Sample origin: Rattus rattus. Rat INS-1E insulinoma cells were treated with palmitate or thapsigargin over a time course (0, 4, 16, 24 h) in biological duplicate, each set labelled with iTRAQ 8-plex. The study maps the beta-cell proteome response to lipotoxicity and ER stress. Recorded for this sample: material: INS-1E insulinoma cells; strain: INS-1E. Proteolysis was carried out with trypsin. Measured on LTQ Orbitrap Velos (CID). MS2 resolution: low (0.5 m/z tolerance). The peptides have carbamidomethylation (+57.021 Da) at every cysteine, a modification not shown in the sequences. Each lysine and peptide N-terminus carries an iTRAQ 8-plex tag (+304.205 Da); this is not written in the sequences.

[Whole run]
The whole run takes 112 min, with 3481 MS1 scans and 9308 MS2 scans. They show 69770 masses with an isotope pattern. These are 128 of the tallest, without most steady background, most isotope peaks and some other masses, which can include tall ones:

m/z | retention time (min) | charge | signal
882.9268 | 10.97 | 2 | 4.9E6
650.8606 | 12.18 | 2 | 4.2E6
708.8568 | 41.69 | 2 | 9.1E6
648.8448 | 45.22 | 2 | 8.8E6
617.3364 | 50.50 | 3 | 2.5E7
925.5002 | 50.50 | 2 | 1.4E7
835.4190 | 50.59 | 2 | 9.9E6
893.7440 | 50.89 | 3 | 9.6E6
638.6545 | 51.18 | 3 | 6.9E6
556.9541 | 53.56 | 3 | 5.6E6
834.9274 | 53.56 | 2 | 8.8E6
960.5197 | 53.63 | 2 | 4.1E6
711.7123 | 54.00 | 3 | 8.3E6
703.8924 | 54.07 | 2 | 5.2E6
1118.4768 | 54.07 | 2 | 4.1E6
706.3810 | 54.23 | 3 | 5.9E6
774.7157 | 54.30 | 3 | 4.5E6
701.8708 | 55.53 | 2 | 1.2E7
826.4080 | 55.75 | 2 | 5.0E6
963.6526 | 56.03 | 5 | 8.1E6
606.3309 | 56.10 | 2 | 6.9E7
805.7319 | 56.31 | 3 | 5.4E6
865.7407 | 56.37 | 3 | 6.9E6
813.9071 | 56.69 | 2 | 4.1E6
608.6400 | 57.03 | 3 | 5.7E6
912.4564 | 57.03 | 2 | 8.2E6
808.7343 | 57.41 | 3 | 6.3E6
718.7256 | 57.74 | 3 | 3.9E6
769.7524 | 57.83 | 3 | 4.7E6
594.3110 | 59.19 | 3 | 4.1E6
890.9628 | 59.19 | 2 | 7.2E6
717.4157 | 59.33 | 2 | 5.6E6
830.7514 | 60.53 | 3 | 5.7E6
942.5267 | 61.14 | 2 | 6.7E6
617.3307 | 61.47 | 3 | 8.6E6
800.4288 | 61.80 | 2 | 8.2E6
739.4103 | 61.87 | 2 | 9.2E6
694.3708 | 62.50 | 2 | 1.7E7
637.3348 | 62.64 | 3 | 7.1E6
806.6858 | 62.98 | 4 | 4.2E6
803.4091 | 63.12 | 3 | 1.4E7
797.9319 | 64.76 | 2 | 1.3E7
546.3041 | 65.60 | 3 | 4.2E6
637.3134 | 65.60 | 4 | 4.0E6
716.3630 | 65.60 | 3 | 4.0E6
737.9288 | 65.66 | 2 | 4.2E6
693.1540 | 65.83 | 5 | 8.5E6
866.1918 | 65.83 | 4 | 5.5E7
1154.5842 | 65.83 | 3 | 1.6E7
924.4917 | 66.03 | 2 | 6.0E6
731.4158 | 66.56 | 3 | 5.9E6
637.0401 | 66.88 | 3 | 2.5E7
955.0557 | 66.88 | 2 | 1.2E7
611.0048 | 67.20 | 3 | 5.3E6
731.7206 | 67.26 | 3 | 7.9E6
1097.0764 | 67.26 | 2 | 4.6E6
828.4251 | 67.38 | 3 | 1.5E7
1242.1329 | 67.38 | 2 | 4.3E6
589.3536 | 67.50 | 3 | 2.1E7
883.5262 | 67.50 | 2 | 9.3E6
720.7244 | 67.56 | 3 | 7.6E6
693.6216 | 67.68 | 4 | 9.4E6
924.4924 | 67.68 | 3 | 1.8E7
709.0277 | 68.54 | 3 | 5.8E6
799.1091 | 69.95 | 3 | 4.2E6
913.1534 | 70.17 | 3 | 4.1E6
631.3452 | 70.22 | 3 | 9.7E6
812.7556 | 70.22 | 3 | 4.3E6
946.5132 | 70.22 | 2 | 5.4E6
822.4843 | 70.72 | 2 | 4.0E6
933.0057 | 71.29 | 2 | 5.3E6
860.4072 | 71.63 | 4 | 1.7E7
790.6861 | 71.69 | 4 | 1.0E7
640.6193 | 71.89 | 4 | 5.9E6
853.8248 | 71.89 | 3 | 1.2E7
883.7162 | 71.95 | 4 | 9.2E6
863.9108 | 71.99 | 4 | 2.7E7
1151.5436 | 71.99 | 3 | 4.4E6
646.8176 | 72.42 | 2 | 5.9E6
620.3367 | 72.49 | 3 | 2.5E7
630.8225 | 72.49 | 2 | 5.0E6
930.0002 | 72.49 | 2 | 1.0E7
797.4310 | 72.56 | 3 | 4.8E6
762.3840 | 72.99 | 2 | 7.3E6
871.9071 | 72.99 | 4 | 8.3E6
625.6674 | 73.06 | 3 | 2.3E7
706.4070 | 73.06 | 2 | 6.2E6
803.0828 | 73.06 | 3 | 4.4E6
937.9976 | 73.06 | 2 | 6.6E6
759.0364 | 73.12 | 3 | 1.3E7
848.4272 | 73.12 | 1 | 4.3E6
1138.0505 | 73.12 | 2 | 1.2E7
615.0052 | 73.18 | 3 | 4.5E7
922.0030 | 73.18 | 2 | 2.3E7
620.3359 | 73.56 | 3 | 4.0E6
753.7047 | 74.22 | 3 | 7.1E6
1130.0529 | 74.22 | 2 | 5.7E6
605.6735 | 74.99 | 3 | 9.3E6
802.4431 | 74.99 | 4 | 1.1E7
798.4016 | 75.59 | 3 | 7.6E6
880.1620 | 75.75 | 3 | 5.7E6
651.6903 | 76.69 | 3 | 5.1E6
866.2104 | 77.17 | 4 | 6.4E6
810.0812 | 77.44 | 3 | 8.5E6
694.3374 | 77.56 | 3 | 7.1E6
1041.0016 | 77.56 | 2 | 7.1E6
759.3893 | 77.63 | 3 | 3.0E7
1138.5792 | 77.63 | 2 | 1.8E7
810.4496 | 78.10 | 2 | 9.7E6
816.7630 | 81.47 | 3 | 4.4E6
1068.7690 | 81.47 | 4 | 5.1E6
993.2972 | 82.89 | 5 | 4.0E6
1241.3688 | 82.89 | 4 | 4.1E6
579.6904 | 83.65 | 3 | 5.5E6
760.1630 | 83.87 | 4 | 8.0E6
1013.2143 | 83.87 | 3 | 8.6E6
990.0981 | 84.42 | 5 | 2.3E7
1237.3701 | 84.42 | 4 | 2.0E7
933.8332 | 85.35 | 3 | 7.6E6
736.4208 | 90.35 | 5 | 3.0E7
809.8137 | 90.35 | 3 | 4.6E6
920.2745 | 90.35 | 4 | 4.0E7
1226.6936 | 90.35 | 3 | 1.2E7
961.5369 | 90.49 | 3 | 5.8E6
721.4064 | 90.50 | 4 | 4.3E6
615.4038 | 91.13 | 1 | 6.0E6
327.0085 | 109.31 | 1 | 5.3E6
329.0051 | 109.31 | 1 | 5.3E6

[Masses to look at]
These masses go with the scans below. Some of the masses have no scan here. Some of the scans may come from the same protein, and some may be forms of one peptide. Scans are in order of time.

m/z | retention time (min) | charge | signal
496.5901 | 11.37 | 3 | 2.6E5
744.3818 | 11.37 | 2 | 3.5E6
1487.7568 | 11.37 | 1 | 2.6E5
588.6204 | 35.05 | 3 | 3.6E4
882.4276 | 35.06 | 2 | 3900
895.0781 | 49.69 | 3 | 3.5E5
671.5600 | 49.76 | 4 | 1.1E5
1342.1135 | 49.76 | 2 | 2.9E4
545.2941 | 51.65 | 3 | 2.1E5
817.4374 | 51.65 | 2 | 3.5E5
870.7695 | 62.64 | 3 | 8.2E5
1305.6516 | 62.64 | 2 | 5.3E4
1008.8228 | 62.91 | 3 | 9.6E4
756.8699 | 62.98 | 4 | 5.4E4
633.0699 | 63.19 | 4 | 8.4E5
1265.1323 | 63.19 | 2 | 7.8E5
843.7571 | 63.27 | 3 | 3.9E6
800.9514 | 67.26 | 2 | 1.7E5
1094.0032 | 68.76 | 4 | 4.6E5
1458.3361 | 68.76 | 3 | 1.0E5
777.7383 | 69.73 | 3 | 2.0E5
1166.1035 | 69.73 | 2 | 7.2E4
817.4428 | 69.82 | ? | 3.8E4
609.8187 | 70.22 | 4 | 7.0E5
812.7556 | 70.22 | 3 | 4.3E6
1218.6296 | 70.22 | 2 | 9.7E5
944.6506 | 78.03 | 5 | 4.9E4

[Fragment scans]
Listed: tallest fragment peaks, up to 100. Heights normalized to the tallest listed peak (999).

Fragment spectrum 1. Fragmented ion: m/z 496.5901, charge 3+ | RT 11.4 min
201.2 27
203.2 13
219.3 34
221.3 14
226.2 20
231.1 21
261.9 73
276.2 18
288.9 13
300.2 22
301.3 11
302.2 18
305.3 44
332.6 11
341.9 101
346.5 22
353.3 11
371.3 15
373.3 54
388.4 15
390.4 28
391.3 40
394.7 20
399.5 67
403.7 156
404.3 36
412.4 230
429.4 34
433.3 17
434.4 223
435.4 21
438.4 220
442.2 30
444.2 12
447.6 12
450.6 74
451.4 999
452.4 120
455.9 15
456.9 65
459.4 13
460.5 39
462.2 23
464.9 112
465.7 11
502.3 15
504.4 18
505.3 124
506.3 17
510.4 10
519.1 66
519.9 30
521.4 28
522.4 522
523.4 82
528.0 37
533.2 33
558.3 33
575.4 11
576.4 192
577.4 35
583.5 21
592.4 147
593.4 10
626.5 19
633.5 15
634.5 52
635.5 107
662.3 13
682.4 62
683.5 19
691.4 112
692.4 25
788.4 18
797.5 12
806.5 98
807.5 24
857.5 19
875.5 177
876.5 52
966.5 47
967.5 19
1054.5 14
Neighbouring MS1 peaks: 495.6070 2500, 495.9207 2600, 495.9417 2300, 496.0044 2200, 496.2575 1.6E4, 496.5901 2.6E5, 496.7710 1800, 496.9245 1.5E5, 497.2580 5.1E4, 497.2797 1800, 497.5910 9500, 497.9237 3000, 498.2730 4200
Ions assigned:
| m/z | ion |
|---|---|
| 451.4 | y_1 |
| 226.2 | y_1^2 |
| 522.4 | y_2 |
| 261.9 | y_2^2 |
| 682.4 | y_3 |
| 341.9 | y_3^2 |
| 797.5 | y_4 |
| 399.5 | y_4^2 |
| 456.9 | y_5^2 |
| 528.0 | y_7^2 |
| 505.3 | b_2 |
| 576.4 | b_3 |
| 691.4 | b_4 |
| 806.5 | b_5 |
| 403.7 | b_5^2 |
| 966.5 | b_6 |
| 558.3 | b_3-H2O |
| 434.4 | b_1 or y_1-NH3 |
| 452.4 | y_1 13C |
| 506.3 | b_2 13C |
| 523.4 | y_2 13C |
| 577.4 | b_3 13C |
| 683.5 | y_3 13C |
| 692.4 | b_4 13C |
| 807.5 | b_5 13C |
| 967.5 | b_6 13C |
Candidate: EAADDCAK
Estimated probability: 99%
Source protein: Stalled ribosome sensor GCN1 (Gcn1, F1LRI5, Rattus norvegicus)

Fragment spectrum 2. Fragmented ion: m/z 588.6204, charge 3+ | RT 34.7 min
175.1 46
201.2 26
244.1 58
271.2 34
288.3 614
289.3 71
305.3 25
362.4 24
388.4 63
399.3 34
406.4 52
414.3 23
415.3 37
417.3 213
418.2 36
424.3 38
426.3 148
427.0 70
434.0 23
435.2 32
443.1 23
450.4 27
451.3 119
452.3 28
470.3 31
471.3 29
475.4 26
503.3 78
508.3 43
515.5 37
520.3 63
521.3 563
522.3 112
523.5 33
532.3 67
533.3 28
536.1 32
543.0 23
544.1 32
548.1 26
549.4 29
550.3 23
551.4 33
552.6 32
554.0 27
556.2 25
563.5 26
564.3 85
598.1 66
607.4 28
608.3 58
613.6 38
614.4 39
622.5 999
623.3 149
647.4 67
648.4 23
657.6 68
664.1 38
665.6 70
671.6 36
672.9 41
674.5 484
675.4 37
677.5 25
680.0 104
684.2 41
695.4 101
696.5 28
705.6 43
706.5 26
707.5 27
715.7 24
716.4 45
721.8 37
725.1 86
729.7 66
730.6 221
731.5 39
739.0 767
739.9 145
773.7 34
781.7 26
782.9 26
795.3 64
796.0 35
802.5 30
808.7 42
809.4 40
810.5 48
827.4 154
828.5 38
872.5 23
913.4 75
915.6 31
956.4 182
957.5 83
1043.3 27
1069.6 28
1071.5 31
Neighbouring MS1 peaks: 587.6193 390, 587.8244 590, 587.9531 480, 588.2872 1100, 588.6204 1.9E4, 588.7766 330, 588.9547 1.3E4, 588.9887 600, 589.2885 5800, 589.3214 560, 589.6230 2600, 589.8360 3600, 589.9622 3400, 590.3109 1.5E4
Ions assigned:
| m/z | ion |
|---|---|
| 175.1 | y_1 |
| 288.3 | y_2 |
| 417.3 | y_3 |
| 695.4 | y_5 |
| 426.3 | y_6^2 |
| 622.5 | y_9^2 |
| 680.0 | y_10^2 |
| 406.4 | b_1 |
| 520.3 | b_2 |
| 913.4 | b_5 |
| 1069.6 | b_6 |
| 674.5 | b_8^2 |
| 739.0 | b_9^2 |
| 418.2 | y_3 13C |
| 696.5 | y_5 13C |
Candidate: TNYDDRYDEIR
Estimated probability: 99%
Source protein: 60S ribosomal protein L7a (A0ABK0LRW5, Rattus norvegicus)

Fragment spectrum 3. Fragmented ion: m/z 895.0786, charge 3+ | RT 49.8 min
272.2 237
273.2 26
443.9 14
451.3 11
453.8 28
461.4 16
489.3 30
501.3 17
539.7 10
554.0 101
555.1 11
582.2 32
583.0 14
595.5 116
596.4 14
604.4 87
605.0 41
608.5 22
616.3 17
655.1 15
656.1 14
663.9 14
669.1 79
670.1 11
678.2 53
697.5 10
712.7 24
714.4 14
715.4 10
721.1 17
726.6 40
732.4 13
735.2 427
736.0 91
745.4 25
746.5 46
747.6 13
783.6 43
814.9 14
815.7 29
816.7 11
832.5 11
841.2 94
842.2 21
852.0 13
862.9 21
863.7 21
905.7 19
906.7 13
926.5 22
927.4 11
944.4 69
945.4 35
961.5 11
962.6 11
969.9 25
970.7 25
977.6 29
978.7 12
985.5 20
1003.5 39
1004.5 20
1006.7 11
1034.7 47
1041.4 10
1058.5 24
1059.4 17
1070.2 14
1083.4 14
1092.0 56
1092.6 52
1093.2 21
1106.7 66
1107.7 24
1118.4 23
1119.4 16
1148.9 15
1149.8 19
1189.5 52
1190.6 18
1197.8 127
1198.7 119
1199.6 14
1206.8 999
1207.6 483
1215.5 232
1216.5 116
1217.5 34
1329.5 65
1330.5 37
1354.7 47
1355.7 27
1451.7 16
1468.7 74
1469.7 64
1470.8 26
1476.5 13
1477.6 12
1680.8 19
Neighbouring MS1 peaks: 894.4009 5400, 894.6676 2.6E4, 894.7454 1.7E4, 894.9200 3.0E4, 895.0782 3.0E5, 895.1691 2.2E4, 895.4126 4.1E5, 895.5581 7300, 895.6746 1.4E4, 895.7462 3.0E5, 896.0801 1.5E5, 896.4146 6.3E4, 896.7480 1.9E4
Ions assigned:
| m/z | ion |
|---|---|
| 272.2 | y_2 |
| 745.4 | y_6 |
| 1003.5 | y_8 |
| 1118.4 | y_9 |
| 1215.5 | y_10 |
| 608.5 | y_10^2 |
| 1329.5 | y_11 |
| 746.5 | b_4 |
| 453.8 | b_5^2 |
| 977.6 | b_6 |
| 489.3 | b_6^2 |
| 1106.7 | b_7 |
| 554.0 | b_7^2 |
| 604.4 | b_8^2 |
| 1354.7 | b_9 |
| 1468.7 | b_10 |
| 735.2 | b_10^2 |
| 783.6 | b_11^2 |
| 841.2 | b_12^2 |
| 1034.7 | b_15^2 |
| 1092.0 | b_16^2 |
| 1206.8 | b_18^2 |
| 595.5 | b_8-H2O^2 |
| 1197.8 | b_18-H2O^2 |
| 747.6 | b_4 13C |
| 978.7 | b_6 13C |
| 1004.5 | y_8 13C |
| 1107.7 | b_7 13C |
| 1119.4 | y_9 13C |
| 1216.5 | y_10 13C |
| 1330.5 | y_11 13C |
| 1355.7 | b_9 13C |
| 1469.7 | b_10 13C |
Candidate: RVSVCAETFNPDEEEDNDPR
Estimated probability: 99%
Source protein: cAMP-dependent protein kinase type II-alpha regulatory subunit (Prkar2a, P12368, Rattus norvegicus)

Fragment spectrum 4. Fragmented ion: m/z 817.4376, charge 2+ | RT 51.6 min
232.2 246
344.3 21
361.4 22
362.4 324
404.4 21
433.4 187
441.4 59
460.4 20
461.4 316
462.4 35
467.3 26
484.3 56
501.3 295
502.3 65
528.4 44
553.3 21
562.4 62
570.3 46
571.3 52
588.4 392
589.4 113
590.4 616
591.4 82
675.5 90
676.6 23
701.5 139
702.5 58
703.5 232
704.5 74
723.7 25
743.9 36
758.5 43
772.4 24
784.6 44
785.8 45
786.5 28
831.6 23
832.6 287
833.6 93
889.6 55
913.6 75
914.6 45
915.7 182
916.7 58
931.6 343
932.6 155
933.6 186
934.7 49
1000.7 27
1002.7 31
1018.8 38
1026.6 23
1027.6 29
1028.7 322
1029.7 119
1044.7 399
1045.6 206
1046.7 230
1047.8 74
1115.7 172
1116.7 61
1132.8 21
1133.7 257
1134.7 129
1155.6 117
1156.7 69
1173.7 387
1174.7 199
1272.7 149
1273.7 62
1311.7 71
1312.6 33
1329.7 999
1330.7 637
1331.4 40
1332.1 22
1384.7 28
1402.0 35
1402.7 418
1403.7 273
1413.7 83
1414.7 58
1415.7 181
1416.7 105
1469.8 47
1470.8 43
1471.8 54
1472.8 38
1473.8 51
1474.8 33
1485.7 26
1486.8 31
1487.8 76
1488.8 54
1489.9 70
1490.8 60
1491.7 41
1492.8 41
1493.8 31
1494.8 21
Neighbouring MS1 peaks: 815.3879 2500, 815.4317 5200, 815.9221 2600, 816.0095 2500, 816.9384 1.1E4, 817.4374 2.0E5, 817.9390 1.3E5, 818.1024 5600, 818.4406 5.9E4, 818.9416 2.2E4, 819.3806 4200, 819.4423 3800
Ions assigned:
| m/z | ion |
|---|---|
| 232.2 | y_2 |
| 404.4 | y_4 |
| 501.3 | y_5 |
| 588.4 | y_6 |
| 701.5 | y_7 |
| 931.6 | y_9 |
| 1044.7 | y_10 |
| 1173.7 | y_11 |
| 1272.7 | y_12 |
| 362.4 | b_1 |
| 461.4 | b_2 |
| 590.4 | b_3 |
| 703.5 | b_4 |
| 832.6 | b_5 |
| 933.6 | b_6 |
| 1046.7 | b_7 |
| 1133.7 | b_8 |
| 1402.7 | b_11 |
| 484.3 | y_5-NH3 |
| 570.3 | y_6-H2O |
| 571.3 | y_6-NH3 |
| 1026.6 | y_10-H2O |
| 1027.6 | y_10-NH3 |
| 1155.6 | y_11-H2O |
| 915.7 | b_6-H2O |
| 1028.7 | b_7-H2O |
| 1115.7 | b_8-H2O |
| 433.4 | a_2 |
| 562.4 | a_3 |
| 675.5 | a_4 |
| 462.4 | b_2 13C |
| 502.3 | y_5 13C |
| 589.4 | y_6 13C |
| 591.4 | b_3 13C |
| 702.5 | y_7 13C |
| 704.5 | b_4 13C |
| 833.6 | b_5 13C |
| 916.7 | b_6-H2O 13C |
| 932.6 | y_9 13C |
| 934.7 | b_6 13C |
| 1029.7 | b_7-H2O 13C |
| 1045.6 | y_10 13C |
| 1047.8 | b_7 13C |
| 1116.7 | b_8-H2O 13C |
| 1134.7 | b_8 13C |
| 1174.7 | y_11 13C |
| 1273.7 | y_12 13C |
| 1403.7 | b_11 13C |
Candidate: GVEIETISPGDGR
Estimated probability: 99%
Source protein: Peptidyl-prolyl cis-trans isomerase FKBP1B (Fkbp1b, P97534, Rattus norvegicus)

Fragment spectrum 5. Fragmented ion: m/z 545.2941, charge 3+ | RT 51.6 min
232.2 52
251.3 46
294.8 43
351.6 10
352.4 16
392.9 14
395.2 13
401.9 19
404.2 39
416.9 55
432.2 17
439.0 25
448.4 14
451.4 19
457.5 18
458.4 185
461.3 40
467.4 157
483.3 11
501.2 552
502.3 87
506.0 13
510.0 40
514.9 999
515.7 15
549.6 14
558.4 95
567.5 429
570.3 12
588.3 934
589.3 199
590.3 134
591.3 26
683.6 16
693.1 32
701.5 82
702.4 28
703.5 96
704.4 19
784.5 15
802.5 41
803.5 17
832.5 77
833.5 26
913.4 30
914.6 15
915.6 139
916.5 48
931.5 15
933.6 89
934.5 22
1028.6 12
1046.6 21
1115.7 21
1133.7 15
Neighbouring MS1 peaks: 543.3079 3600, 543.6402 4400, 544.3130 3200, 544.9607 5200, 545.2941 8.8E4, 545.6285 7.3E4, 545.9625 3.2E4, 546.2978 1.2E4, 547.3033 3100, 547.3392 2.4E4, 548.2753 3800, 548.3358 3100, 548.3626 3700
The same neutral mass as scan 4, at another charge and at about the same time. The peaks in common include that scan's b_7, b_8, y_2, y_4, y_5, y_6, y_7 and y_9.
Ions assigned:
| m/z | ion |
|---|---|
| 232.2 | y_2 |
| 404.2 | y_4 |
| 501.2 | y_5 |
| 251.3 | y_5^2 |
| 588.3 | y_6 |
| 294.8 | y_6^2 |
| 701.5 | y_7 |
| 802.5 | y_8 |
| 931.5 | y_9 |
| 461.3 | b_2 |
| 703.5 | b_4 |
| 832.5 | b_5 |
| 933.6 | b_6 |
| 467.4 | b_6^2 |
| 1046.6 | b_7 |
| 1133.7 | b_8 |
| 567.5 | b_8^2 |
| 913.4 | y_9-H2O |
| 915.6 | b_6-H2O |
| 458.4 | b_6-H2O^2 |
| 514.9 | b_7-H2O^2 |
| 1115.7 | b_8-H2O |
| 558.4 | b_8-H2O^2 |
| 693.1 | b_11-H2O^2 |
| 502.3 | y_5 13C |
| 589.3 | y_6 13C |
| 702.4 | y_7 13C |
| 704.4 | b_4 13C |
| 803.5 | y_8 13C |
| 833.5 | b_5 13C |
| 914.6 | y_9-H2O 13C |
| 916.5 | b_6-H2O 13C |
| 934.5 | b_6 13C |
Candidate: GVEIETISPGDGR
Estimated probability: 99%
Source protein: Peptidyl-prolyl cis-trans isomerase FKBP1B (Fkbp1b, P97534, Rattus norvegicus)

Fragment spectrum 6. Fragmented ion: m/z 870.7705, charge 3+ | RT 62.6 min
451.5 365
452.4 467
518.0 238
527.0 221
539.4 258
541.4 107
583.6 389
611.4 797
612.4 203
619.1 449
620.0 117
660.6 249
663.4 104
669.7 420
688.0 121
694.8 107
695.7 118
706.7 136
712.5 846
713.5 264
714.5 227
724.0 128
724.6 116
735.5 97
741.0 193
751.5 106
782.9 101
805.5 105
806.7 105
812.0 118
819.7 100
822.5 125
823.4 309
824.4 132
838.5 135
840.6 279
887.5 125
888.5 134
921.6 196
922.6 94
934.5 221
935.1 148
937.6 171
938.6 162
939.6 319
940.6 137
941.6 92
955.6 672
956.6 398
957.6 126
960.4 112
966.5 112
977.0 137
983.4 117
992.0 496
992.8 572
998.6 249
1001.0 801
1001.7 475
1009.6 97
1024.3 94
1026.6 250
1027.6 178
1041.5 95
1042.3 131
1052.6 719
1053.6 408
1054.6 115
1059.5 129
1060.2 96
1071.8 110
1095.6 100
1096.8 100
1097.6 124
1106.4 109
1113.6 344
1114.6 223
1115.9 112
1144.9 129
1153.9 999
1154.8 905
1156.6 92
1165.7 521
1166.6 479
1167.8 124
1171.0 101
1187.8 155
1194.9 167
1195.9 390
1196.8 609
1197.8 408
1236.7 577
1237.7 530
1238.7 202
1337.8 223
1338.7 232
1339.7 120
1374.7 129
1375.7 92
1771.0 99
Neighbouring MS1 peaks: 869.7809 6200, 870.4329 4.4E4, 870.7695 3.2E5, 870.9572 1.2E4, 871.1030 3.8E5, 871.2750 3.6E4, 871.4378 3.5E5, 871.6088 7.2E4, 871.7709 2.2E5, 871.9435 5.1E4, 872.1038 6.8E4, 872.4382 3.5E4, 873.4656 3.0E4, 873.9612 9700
Ions assigned:
| m/z | ion |
|---|---|
| 451.5 | y_1 |
| 611.4 | y_2 |
| 712.5 | y_3 |
| 840.6 | y_4 |
| 955.6 | y_5 |
| 1026.6 | y_6 |
| 1113.6 | y_7 |
| 1374.7 | y_9 |
| 688.0 | y_9^2 |
| 452.4 | b_1 |
| 539.4 | b_2 |
| 751.5 | b_4 |
| 838.5 | b_5 |
| 939.6 | b_6 |
| 1052.6 | b_7 |
| 1165.7 | b_8 |
| 1236.7 | b_9 |
| 619.1 | b_9^2 |
| 1337.8 | b_10 |
| 669.7 | b_10^2 |
| 1771.0 | b_14 |
| 1001.0 | b_16^2 |
| 822.5 | y_4-H2O |
| 1009.6 | y_6-NH3 |
| 1095.6 | y_7-H2O |
| 660.6 | b_10-H2O^2 |
| 819.7 | b_13-H2O^2 |
| 921.6 | b_6-H2O or y_14-H2O^2 |
| 612.4 | y_2 13C |
| 713.5 | y_3 13C |
| 940.6 | b_6 13C |
| 956.6 | y_5 13C |
| 1027.6 | y_6 13C |
| 1053.6 | b_7 13C |
| 1114.6 | y_7 13C |
| 1166.6 | b_8 13C |
| 1237.7 | b_9 13C |
| 1338.7 | b_10 13C |
| 1375.7 | y_9 13C |
Candidate: FSPDSTLLATCSADQTCK
Estimated probability: 99%
Source protein: Target of rapamycin complex subunit LST8 (Mlst8, Q9Z2K5, Rattus norvegicus)

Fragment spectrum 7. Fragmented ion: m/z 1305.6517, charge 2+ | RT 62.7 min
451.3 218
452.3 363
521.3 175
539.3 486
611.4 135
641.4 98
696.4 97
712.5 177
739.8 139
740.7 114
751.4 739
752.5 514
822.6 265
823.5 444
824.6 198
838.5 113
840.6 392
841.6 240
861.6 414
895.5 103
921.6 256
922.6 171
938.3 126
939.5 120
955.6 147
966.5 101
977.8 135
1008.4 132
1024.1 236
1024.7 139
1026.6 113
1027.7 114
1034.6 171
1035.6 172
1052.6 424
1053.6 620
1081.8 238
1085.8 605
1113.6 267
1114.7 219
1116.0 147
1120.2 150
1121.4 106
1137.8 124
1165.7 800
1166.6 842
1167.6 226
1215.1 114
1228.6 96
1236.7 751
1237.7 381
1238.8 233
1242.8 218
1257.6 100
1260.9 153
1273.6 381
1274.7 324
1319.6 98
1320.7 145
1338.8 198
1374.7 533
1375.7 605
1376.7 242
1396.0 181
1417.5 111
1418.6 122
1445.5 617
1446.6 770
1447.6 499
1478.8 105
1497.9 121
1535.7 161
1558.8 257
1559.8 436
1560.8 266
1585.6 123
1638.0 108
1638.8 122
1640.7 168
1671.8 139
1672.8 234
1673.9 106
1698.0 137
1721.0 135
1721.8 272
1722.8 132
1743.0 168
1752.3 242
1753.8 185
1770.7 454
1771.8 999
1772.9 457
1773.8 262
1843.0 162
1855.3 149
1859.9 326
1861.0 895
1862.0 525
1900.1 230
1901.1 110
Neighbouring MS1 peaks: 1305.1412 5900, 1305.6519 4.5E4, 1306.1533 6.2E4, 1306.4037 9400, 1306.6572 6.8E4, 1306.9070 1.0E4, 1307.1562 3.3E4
Same neutral mass as scan 6, in a different charge state and at about the same time. Shared peaks include that scan's y_1, y_2, y_3, y_4, y_5, y_6, y_7 and y_9.
Ions assigned:
| m/z | ion |
|---|---|
| 451.3 | y_1 |
| 611.4 | y_2 |
| 712.5 | y_3 |
| 840.6 | y_4 |
| 955.6 | y_5 |
| 1026.6 | y_6 |
| 1113.6 | y_7 |
| 1273.6 | y_8 |
| 1374.7 | y_9 |
| 1445.5 | y_10 |
| 1558.8 | y_11 |
| 1671.8 | y_12 |
| 1772.9 | y_13 |
| 1859.9 | y_14 |
| 452.3 | b_1 |
| 539.3 | b_2 |
| 751.4 | b_4 |
| 838.5 | b_5 |
| 939.5 | b_6 |
| 1052.6 | b_7 |
| 1165.7 | b_8 |
| 1236.7 | b_9 |
| 1497.9 | b_11 |
| 521.3 | b_2-H2O |
| 1034.6 | b_7-H2O |
| 841.6 | y_4 13C |
| 1114.7 | y_7 13C |
| 1237.7 | b_9 13C |
| 1274.7 | y_8 13C |
| 1773.8 | y_13 13C |
Candidate: FSPDSTLLATCSADQTCK
Estimated probability: 99%
Source protein: Target of rapamycin complex subunit LST8 (Mlst8, Q9Z2K5, Rattus norvegicus)

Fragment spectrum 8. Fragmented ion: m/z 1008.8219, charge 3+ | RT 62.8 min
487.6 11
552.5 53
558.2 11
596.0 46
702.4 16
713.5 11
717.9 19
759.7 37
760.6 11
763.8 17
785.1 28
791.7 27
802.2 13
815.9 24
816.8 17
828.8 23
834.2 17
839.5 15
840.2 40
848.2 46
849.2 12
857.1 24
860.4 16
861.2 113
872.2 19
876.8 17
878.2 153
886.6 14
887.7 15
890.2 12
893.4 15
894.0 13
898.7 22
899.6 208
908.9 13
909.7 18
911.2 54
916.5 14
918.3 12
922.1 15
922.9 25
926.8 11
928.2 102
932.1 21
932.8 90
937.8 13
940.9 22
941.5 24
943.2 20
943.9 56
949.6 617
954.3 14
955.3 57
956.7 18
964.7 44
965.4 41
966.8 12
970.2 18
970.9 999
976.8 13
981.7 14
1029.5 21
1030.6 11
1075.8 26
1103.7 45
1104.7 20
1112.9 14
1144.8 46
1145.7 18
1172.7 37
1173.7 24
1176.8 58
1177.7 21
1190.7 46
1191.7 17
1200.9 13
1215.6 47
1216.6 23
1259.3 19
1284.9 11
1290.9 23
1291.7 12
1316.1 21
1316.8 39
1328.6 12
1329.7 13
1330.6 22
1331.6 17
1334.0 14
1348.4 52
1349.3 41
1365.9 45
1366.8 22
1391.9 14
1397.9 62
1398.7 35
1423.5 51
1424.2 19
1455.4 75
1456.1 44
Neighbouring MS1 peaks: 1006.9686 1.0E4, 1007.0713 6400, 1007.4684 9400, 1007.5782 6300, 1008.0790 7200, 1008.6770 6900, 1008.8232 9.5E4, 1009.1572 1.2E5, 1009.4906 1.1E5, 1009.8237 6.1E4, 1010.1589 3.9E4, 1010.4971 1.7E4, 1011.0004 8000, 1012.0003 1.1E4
Ions assigned:
| m/z | ion |
|---|---|
| 1330.6 | y_12 |
| 1103.7 | b_7 |
| 1190.7 | b_8 |
| 1176.8 | b_18^2 |
| 1290.9 | b_20^2 |
| 1397.9 | b_22^2 |
| 1455.4 | b_23^2 |
| 970.9 | b_23^3 |
| 1172.7 | b_8-H2O |
| 861.2 | b_20^3 or y_15-NH3^2 |
| 1104.7 | b_7 13C |
| 1191.7 | b_8 13C |
| 1331.6 | y_12 13C |
Candidate: RLQQGSESPM(+15.99)M(+15.99)IGELRSDLDDVDP
Estimated probability: 99%
Source protein: ubiquitinyl hydrolase 1 (Usp24, A0A8I6A2B7, Rattus norvegicus)

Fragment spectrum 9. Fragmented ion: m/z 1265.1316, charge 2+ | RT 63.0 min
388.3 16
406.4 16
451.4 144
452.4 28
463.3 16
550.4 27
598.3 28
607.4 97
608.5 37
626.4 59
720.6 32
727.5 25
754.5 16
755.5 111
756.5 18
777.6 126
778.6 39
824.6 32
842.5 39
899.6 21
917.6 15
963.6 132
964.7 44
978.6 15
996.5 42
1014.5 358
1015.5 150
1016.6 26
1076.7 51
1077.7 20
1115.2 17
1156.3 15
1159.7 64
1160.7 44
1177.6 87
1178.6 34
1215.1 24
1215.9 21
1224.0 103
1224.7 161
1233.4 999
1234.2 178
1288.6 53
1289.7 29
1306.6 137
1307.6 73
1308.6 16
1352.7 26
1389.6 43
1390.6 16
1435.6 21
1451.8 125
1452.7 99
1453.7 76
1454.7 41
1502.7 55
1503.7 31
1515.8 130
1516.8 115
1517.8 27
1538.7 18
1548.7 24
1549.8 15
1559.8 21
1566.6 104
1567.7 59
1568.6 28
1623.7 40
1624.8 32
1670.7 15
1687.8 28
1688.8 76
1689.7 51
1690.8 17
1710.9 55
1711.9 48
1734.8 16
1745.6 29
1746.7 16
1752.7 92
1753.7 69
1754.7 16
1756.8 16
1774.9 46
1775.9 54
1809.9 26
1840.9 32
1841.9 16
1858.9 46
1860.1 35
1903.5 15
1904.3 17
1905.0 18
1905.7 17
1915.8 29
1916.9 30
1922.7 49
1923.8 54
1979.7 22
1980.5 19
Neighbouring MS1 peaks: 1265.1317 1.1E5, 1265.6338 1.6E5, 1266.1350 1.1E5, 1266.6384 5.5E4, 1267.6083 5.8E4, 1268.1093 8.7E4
Ions assigned:
| m/z | ion |
|---|---|
| 451.4 | y_1 |
| 550.4 | y_2 |
| 607.4 | y_3 |
| 720.6 | y_4 |
| 777.6 | y_5 |
| 963.6 | y_7 |
| 1076.7 | y_8 |
| 1352.7 | y_10 |
| 1515.8 | y_11 |
| 1687.8 | y_13 |
| 1774.9 | y_14 |
| 463.3 | b_2 |
| 626.4 | b_3 |
| 755.5 | b_4 |
| 842.5 | b_5 |
| 899.6 | b_6 |
| 1014.5 | b_7 |
| 1177.6 | b_8 |
| 1306.6 | b_9 |
| 1566.6 | b_11 |
| 1623.7 | b_12 |
| 1752.7 | b_13 |
| 1809.9 | b_14 |
| 824.6 | b_5-H2O |
| 996.5 | b_7-H2O |
| 1159.7 | b_8-H2O |
| 1288.6 | b_9-H2O |
| 1435.6 | b_10-H2O |
| 1548.7 | b_11-H2O |
| 1734.8 | b_13-H2O |
| 598.3 | a_3 |
| 727.5 | a_4 |
| 452.4 | y_1 13C |
| 756.5 | b_4 13C |
| 778.6 | y_5 13C |
| 964.7 | y_7 13C |
| 1015.5 | b_7 13C |
| 1077.7 | y_8 13C |
| 1160.7 | b_8-H2O 13C |
| 1178.6 | b_8 13C |
| 1289.7 | b_9-H2O 13C |
| 1307.6 | b_9 13C |
| 1516.8 | y_11 13C |
| 1549.8 | b_11-H2O 13C |
| 1567.7 | b_11 13C |
| 1624.8 | b_12 13C |
| 1753.7 | b_13 13C |
| 1775.9 | y_14 13C |
Candidate: TGYESGDYEM(+15.99)LGEGLGVK
Estimated probability: 99%
Source protein: Dynactin subunit 2 (Dctn2, Q6AYH5, Rattus norvegicus)

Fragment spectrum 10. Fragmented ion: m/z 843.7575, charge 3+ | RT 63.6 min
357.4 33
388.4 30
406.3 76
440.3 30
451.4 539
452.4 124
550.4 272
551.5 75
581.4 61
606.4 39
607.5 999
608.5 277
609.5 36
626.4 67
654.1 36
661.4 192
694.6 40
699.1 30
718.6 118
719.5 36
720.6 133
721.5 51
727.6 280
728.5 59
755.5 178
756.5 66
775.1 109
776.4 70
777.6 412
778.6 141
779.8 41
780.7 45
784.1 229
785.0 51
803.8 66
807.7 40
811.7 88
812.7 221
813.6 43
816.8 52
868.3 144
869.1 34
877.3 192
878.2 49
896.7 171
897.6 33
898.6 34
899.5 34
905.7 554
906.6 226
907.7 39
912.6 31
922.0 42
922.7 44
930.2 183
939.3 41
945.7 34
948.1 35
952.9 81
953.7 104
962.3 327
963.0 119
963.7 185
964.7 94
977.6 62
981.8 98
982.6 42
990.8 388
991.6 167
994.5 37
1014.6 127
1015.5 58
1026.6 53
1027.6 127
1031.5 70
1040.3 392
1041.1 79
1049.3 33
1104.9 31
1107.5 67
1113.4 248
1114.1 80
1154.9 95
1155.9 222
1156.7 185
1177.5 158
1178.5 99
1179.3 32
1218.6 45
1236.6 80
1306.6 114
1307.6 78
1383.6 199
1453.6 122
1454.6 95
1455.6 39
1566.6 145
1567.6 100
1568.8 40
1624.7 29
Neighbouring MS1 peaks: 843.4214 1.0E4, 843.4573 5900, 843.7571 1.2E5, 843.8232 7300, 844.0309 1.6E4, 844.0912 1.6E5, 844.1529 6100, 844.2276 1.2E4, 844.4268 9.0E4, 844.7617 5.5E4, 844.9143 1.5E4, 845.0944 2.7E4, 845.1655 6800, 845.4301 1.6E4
The same neutral mass as scan 9, in a different charge state. The peaks in common include that scan's b_9, b_11, y_1, y_2, y_3, y_4, y_5 and y_7.
Ions assigned:
| m/z | ion |
|---|---|
| 451.4 | y_1 |
| 550.4 | y_2 |
| 607.5 | y_3 |
| 720.6 | y_4 |
| 777.6 | y_5 |
| 963.7 | y_7 |
| 406.3 | b_1 |
| 626.4 | b_3 |
| 755.5 | b_4 |
| 1014.6 | b_7 |
| 1177.5 | b_8 |
| 1306.6 | b_9 |
| 1453.6 | b_10 |
| 727.6 | b_10^2 |
| 1566.6 | b_11 |
| 784.1 | b_11^2 |
| 812.7 | b_12^2 |
| 877.3 | b_13^2 |
| 905.7 | b_14^2 |
| 962.3 | b_15^2 |
| 990.8 | b_16^2 |
| 1040.3 | b_17^2 |
| 945.7 | y_7-H2O |
| 718.6 | b_10-H2O^2 |
| 775.1 | b_11-H2O^2 |
| 896.7 | b_14-H2O^2 |
| 952.9 | y_15^2 or b_15-H2O^2 |
| 452.4 | y_1 13C |
| 551.5 | y_2 13C |
| 608.5 | y_3 13C |
| 721.5 | y_4 13C |
| 756.5 | b_4 13C |
| 778.6 | y_5 13C |
| 964.7 | y_7 13C |
| 1015.5 | b_7 13C |
| 1178.5 | b_8 13C |
| 1307.6 | b_9 13C |
| 1454.6 | b_10 13C |
| 1567.6 | b_11 13C |
Candidate: TGYESGDYEM(+15.99)LGEGLGVK
Estimated probability: 99%
Source protein: Dynactin subunit 2 (Dctn2, Q6AYH5, Rattus norvegicus)

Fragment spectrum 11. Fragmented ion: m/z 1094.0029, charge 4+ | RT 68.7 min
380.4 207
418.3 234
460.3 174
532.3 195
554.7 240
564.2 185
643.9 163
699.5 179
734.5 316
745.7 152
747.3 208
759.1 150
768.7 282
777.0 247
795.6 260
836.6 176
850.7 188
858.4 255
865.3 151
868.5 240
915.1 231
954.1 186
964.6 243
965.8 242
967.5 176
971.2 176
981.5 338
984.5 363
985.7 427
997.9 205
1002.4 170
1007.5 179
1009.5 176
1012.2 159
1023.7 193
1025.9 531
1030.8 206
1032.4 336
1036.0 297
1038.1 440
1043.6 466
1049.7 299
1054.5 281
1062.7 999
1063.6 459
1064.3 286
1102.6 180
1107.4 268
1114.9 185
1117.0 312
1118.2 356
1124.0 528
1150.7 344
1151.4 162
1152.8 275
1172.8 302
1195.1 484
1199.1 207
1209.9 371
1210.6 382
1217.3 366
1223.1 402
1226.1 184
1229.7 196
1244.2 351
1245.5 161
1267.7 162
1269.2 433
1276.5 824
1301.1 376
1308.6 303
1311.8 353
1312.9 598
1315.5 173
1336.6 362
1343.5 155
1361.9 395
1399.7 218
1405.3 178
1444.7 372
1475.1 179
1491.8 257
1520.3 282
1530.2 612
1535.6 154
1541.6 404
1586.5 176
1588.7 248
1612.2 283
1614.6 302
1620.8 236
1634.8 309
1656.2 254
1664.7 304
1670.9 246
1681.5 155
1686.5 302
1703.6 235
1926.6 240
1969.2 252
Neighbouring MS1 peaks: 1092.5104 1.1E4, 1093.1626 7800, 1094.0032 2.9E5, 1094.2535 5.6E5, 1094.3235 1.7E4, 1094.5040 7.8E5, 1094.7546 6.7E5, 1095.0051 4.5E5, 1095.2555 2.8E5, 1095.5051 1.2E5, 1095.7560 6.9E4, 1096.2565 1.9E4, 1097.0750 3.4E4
Ions assigned:
| m/z | ion |
|---|---|
| 532.3 | y_9^2 |
| 1150.7 | y_10 |
| 985.7 | y_17^2 |
| 1276.5 | y_22^2 |
| 1311.8 | y_23^2 |
| 418.3 | b_1 |
| 984.5 | b_6 |
| 1172.8 | b_8 |
| 1229.7 | b_9 |
| 1588.7 | b_13 |
| 1612.2 | b_27^2 |
| 1656.2 | b_28^2 |
| 1491.8 | y_26-H2O^2 |
| 1520.3 | y_27-H2O^2 |
| 967.5 | b_6-NH3 |
| 1054.5 | b_7-NH3 |
| 1062.7 | b_18-H2O^2 |
Candidate: LSGQM(+15.99)FSTGSGNTYAYGVM(+15.99)DSGYRQDLSPEEAYDLAR
Estimated probability: 90%
Source protein: Proteasome subunit beta type-8 (Psmb8, P28064, Rattus norvegicus)

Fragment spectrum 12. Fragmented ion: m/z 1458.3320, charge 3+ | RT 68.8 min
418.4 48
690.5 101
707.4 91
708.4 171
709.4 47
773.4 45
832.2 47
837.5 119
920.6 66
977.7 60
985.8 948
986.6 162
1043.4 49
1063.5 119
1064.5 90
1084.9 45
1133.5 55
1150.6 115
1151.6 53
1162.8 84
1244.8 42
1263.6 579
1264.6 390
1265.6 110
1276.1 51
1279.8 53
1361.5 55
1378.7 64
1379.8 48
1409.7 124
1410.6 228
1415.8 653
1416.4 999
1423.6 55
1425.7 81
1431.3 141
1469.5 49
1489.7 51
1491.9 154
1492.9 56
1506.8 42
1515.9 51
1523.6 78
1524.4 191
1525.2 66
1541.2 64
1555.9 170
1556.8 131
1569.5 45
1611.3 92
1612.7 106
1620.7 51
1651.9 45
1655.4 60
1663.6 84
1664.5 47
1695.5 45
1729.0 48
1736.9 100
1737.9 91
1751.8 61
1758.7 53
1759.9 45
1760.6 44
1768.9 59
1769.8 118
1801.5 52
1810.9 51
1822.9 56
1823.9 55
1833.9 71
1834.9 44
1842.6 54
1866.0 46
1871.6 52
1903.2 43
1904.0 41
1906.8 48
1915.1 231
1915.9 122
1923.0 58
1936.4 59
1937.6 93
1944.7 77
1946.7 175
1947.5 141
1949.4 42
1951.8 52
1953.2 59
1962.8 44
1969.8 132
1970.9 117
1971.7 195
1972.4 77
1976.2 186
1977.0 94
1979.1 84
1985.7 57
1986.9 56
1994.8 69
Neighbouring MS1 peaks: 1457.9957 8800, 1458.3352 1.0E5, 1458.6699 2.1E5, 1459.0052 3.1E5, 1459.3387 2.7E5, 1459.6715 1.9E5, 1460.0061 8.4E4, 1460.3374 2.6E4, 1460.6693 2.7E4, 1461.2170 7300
Same neutral mass as scan 11, in a different charge state and at about the same time. Shared peaks include scan 11's b_1, y_10, y_17^2 and y_22^2.
Ions assigned:
| m/z | ion |
|---|---|
| 708.4 | y_6 |
| 1063.5 | y_9 |
| 1150.6 | y_10 |
| 1263.6 | y_11 |
| 1378.7 | y_12 |
| 1506.8 | y_13 |
| 985.8 | y_17^2 |
| 1276.1 | y_22^2 |
| 1651.9 | y_30^2 |
| 1842.6 | y_33^2 |
| 418.4 | b_1 |
| 690.5 | b_4 |
| 1751.8 | b_14 |
| 1822.9 | b_15 |
| 1555.9 | b_26^2 |
| 1133.5 | y_10-NH3 |
| 1866.0 | y_16-NH3 |
| 1491.9 | y_26-H2O^2 |
| 837.5 | b_5 or y_7 |
| 709.4 | y_6 13C |
| 1064.5 | y_9 13C |
| 1151.6 | y_10 13C |
| 1264.6 | y_11 13C |
| 1379.8 | y_12 13C |
| 1823.9 | b_15 13C |
Candidate: LSGQM(+15.99)FSTGSGNTYAYGVM(+15.99)DSGYRQDLSPEEAYDLAR
Estimated probability: 99%
Source protein: Proteasome subunit beta type-8 (Psmb8, P28064, Rattus norvegicus)

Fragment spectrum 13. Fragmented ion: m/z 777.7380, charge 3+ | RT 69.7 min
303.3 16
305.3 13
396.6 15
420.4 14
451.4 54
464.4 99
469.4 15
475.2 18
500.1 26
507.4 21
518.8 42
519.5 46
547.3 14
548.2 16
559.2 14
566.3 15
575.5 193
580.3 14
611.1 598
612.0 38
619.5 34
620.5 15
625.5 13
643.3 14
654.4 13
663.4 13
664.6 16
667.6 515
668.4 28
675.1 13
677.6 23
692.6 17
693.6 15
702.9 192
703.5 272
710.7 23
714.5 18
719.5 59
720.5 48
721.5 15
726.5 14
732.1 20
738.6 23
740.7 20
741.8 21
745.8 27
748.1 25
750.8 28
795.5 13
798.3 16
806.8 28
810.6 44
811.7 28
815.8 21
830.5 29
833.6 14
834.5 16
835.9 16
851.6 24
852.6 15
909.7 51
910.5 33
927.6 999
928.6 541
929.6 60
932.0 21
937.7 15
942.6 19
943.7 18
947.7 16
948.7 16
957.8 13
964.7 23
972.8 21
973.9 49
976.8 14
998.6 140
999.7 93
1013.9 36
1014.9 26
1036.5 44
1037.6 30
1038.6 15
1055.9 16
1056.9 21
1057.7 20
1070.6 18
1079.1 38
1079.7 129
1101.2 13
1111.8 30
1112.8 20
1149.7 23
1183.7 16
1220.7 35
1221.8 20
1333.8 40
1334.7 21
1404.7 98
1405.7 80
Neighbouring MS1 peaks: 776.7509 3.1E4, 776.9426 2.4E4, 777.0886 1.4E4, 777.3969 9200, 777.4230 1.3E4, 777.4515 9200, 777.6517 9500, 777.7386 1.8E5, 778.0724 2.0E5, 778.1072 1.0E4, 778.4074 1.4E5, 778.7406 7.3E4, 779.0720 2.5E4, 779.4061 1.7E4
Ions assigned:
| m/z | ion |
|---|---|
| 830.5 | y_9 |
| 927.6 | y_10 |
| 464.4 | y_10^2 |
| 998.6 | y_11 |
| 1036.5 | b_8 |
| 1149.7 | b_9 |
| 575.5 | b_9^2 |
| 1220.7 | b_10 |
| 611.1 | b_10^2 |
| 1333.8 | b_11 |
| 667.6 | b_11^2 |
| 1404.7 | b_12 |
| 702.9 | b_12^2 |
| 1079.1 | b_21^2 |
| 928.6 | y_10 13C |
| 999.7 | y_11 13C |
| 1037.6 | b_8 13C |
| 1221.8 | b_10 13C |
| 1334.7 | b_11 13C |
| 1405.7 | b_12 13C |
Candidate: GSGDVCGVLALAPGANLGDGAR
Estimated probability: 99%
Source protein: Probable N-acetyltransferase 14 (Nat14, A6KNQ5, Rattus norvegicus)

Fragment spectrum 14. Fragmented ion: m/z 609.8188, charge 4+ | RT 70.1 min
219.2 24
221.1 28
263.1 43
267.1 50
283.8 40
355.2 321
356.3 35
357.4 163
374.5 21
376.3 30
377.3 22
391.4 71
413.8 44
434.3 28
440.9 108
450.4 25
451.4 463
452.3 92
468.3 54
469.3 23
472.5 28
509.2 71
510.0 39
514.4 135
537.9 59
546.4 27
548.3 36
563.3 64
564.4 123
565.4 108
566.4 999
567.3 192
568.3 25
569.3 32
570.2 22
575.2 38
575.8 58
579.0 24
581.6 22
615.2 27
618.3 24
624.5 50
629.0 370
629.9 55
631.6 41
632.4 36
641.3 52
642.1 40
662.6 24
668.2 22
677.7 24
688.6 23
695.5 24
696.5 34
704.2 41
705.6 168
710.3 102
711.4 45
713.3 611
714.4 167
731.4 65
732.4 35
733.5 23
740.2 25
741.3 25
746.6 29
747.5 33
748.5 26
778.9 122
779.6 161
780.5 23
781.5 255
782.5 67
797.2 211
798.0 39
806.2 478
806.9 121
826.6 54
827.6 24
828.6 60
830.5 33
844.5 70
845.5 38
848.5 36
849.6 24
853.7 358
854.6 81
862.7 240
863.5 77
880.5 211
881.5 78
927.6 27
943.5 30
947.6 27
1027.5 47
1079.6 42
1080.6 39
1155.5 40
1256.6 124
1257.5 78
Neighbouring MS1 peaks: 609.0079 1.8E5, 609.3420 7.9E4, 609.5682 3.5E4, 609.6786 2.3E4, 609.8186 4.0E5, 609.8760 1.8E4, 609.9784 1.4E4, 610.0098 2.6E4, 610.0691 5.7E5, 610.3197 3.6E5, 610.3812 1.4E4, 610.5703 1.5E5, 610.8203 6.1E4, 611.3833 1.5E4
Ions assigned:
| m/z | ion |
|---|---|
| 451.4 | y_1 |
| 566.4 | y_2 |
| 357.4 | y_3^2 |
| 826.6 | y_4 |
| 705.6 | y_10^2 |
| 778.9 | y_11^2 |
| 563.3 | b_2 |
| 710.3 | b_3 |
| 781.5 | b_4 |
| 880.5 | b_5 |
| 440.9 | b_5^2 |
| 1027.5 | b_6 |
| 514.4 | b_6^2 |
| 1155.5 | b_7 |
| 1256.6 | b_8 |
| 629.0 | b_8^2 |
| 806.2 | b_12^2 |
| 862.7 | b_13^2 |
| 695.5 | y_3-H2O |
| 797.2 | b_12-H2O^2 |
| 853.7 | b_13-H2O^2 |
| 713.3 | y_3 or b_10^2 |
| 452.3 | y_1 13C |
| 567.3 | y_2 13C |
| 711.4 | b_3 13C |
| 782.5 | b_4 13C |
| 827.6 | y_4 13C |
| 881.5 | b_5 13C |
| 1257.5 | b_8 13C |
Candidate: EEFAVM(+15.99)QTPAGELFDK
Estimated probability: 99%
Source protein: Stalled ribosome sensor GCN1 (Gcn1, F1LRI5, Rattus norvegicus)

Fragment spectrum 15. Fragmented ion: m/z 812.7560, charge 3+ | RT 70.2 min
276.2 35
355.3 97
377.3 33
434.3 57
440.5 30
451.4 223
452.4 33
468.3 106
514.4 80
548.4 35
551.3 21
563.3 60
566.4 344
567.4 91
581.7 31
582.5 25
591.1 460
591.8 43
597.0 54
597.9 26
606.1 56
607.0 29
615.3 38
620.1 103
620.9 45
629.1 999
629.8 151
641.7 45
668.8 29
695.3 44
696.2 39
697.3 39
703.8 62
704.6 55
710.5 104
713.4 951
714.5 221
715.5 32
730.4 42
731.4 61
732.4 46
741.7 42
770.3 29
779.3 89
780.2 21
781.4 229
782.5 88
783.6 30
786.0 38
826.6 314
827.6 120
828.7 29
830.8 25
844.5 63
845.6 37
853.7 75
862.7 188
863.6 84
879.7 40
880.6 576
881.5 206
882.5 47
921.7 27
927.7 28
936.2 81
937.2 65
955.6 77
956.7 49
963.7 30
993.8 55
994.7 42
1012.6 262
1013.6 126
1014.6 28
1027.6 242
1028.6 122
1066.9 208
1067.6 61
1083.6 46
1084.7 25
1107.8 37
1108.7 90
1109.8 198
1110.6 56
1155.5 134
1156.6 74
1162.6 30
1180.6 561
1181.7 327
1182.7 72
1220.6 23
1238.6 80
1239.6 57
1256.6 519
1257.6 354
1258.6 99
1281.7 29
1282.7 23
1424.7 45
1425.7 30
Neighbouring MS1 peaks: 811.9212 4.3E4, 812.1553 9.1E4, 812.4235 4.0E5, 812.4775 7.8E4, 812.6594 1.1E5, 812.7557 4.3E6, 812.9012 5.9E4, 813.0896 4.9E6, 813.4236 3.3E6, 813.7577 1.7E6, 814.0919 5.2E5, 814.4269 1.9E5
Same neutral mass as scan 14, at another charge and at about the same time. Shared peaks include scan 14's b_7, b_8, b_8^2, b_13^2, y_1, y_2, y_4 and y_11^2.
Ions assigned:
| m/z | ion |
|---|---|
| 451.4 | y_1 |
| 566.4 | y_2 |
| 713.4 | y_3 |
| 826.6 | y_4 |
| 955.6 | y_5 |
| 1012.6 | y_6 |
| 1083.6 | y_7 |
| 1180.6 | y_8 |
| 591.1 | y_8^2 |
| 1281.7 | y_9 |
| 779.3 | y_11^2 |
| 563.3 | b_2 |
| 710.5 | b_3 |
| 781.4 | b_4 |
| 880.6 | b_5 |
| 1027.6 | b_6 |
| 514.4 | b_6^2 |
| 1155.5 | b_7 |
| 1256.6 | b_8 |
| 629.1 | b_8^2 |
| 1424.7 | b_10 |
| 862.7 | b_13^2 |
| 936.2 | b_14^2 |
| 548.4 | y_2-H2O |
| 1238.6 | b_8-H2O |
| 620.1 | b_8-H2O^2 |
| 452.4 | y_1 13C |
| 567.4 | y_2 13C |
| 714.5 | y_3 13C |
| 782.5 | b_4 13C |
| 827.6 | y_4 13C |
| 881.5 | b_5 13C |
| 956.7 | y_5 13C |
| 1013.6 | y_6 13C |
| 1028.6 | b_6 13C |
| 1084.7 | y_7 13C |
| 1156.6 | b_7 13C |
| 1181.7 | y_8 13C |
| 1257.6 | b_8 13C |
| 1282.7 | y_9 13C |
| 1425.7 | b_10 13C |
Candidate: EEFAVM(+15.99)QTPAGELFDK
Estimated probability: 99%
Source protein: Stalled ribosome sensor GCN1 (Gcn1, F1LRI5, Rattus norvegicus)

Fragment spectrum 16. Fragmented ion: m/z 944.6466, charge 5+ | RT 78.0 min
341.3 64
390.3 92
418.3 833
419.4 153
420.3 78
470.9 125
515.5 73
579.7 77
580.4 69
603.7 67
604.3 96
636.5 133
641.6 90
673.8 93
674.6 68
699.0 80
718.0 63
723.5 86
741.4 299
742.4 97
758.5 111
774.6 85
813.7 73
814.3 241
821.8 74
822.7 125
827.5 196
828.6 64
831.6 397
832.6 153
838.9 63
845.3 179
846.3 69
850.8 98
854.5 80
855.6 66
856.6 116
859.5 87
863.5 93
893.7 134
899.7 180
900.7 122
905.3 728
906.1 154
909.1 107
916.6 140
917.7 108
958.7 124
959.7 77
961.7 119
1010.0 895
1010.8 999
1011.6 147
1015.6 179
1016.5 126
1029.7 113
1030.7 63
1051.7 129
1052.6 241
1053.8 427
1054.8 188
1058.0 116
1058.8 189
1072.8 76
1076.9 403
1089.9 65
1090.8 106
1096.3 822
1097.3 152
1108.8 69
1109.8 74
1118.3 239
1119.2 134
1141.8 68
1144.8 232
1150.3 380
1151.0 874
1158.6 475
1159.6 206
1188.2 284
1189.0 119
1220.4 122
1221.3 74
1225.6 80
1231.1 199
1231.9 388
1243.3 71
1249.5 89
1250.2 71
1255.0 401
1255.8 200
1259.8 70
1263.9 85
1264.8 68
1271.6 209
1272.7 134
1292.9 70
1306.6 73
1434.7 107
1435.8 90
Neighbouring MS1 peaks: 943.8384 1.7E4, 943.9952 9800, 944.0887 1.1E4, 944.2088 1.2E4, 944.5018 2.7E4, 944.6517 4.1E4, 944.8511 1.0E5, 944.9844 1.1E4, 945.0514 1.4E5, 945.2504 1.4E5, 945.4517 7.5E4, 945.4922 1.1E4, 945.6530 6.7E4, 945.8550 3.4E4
Ions assigned:
| m/z | ion |
|---|---|
| 641.6 | y_10^2 |
| 699.0 | y_11^2 |
| 905.3 | y_15^2 |
| 961.7 | y_16^2 |
| 1010.0 | y_17^2 |
| 1053.8 | y_18^2 |
| 1118.3 | y_19^2 |
| 1220.4 | y_21^2 |
| 899.7 | y_23^3 |
| 1058.0 | y_26^3 |
| 1150.3 | y_28^3 |
| 1188.2 | y_29^3 |
| 1231.1 | y_30^3 |
| 1255.0 | y_31^3 |
| 418.3 | b_1 |
| 758.5 | b_4 |
| 845.3 | b_5 |
| 958.7 | b_6 |
| 1029.7 | b_7 |
| 1158.6 | b_8 |
| 1271.6 | b_9 |
| 1434.7 | b_10 |
| 1243.3 | b_18^2 |
| 741.4 | b_4-NH3 |
| 390.3 | a_1 |
| 827.5 | y_6 or b_5-H2O |
| 856.6 | y_14^2 or y_22^3 |
| 419.4 | b_1 13C |
| 742.4 | b_4-NH3 13C |
| 846.3 | b_5 13C |
| 959.7 | b_6 13C |
| 1030.7 | b_7 13C |
| 1159.6 | b_8 13C |
| 1272.7 | b_9 13C |
| 1435.8 | b_10 13C |
Candidate: IPQDSIAEIYNQW(+31.99)EEQGM(+15.99)ESPLPAEDDNAIREHLCIR
Estimated probability: 80%
Runners-up: another sequence or form 20%
Source protein: Nuclear pore complex protein Nup107 (Nup107, P52590, Rattus norvegicus), if the peptide is right

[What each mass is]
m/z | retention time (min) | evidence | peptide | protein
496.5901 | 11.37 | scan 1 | EAADDCAK | Gcn1
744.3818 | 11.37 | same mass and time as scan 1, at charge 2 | EAADDCAK | Gcn1
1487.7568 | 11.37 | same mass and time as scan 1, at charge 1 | EAADDCAK | Gcn1
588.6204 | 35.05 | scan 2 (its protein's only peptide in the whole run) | TNYDDRYDEIR | 60S ribosomal protein L7a (A0ABK0LRW5) (rests on one peptide)
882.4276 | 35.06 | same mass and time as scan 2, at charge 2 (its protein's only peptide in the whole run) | TNYDDRYDEIR | 60S ribosomal protein L7a (A0ABK0LRW5) (rests on one peptide)
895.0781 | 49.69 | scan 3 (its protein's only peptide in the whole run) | RVSVCAETFNPDEEEDNDPR | Prkar2a (rests on one peptide)
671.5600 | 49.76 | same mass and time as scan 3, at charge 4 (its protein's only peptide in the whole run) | RVSVCAETFNPDEEEDNDPR | Prkar2a (rests on one peptide)
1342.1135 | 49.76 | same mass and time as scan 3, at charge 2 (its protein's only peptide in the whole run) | RVSVCAETFNPDEEEDNDPR | Prkar2a (rests on one peptide)
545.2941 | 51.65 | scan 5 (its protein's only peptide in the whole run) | GVEIETISPGDGR | Fkbp1b (rests on one peptide)
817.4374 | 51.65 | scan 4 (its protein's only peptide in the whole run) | GVEIETISPGDGR | Fkbp1b (rests on one peptide)
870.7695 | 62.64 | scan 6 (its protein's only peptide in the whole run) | FSPDSTLLATCSADQTCK | Mlst8 (rests on one peptide)
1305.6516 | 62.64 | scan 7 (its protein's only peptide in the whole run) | FSPDSTLLATCSADQTCK | Mlst8 (rests on one peptide)
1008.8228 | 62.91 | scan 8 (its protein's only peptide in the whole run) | RLQQGSESPM(+15.99)M(+15.99)IGELRSDLDDVDP | Usp24 (rests on one peptide)
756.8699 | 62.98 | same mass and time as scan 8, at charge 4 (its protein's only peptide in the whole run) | RLQQGSESPM(+15.99)M(+15.99)IGELRSDLDDVDP | Usp24 (rests on one peptide)
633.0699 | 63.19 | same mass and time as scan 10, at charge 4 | TGYESGDYEM(+15.99)LGEGLGVK | Dctn2
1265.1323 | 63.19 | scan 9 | TGYESGDYEM(+15.99)LGEGLGVK | Dctn2
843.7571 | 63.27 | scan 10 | TGYESGDYEM(+15.99)LGEGLGVK | Dctn2
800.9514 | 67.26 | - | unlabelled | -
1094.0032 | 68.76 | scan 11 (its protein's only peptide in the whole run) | LSGQM(+15.99)FSTGSGNTYAYGVM(+15.99)DSGYRQDLSPEEAYDLAR | Psmb8 (rests on one peptide)
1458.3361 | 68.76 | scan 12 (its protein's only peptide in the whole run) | LSGQM(+15.99)FSTGSGNTYAYGVM(+15.99)DSGYRQDLSPEEAYDLAR | Psmb8 (rests on one peptide)
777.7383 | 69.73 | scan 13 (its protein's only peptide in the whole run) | GSGDVCGVLALAPGANLGDGAR | Nat14 (rests on one peptide)
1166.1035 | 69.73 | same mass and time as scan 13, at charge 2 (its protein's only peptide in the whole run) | GSGDVCGVLALAPGANLGDGAR | Nat14 (rests on one peptide)
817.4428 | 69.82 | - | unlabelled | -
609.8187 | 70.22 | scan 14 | EEFAVM(+15.99)QTPAGELFDK | Gcn1
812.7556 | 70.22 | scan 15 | EEFAVM(+15.99)QTPAGELFDK | Gcn1
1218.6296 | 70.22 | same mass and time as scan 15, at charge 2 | EEFAVM(+15.99)QTPAGELFDK | Gcn1
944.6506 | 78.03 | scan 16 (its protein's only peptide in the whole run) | IPQDSIAEIYNQW(+31.99)EEQGM(+15.99)ESPLPAEDDNAIREHLCIR (uncertain) | Nup107, if the peptide is right (rests on one peptide)

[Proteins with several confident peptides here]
- Scans 1, 14 and 15: 2 peptides of Stalled ribosome sensor GCN1 (Gcn1, F1LRI5, Rattus norvegicus). These scans cover residues 761-776 and 1477-1484 of its 2671 residues.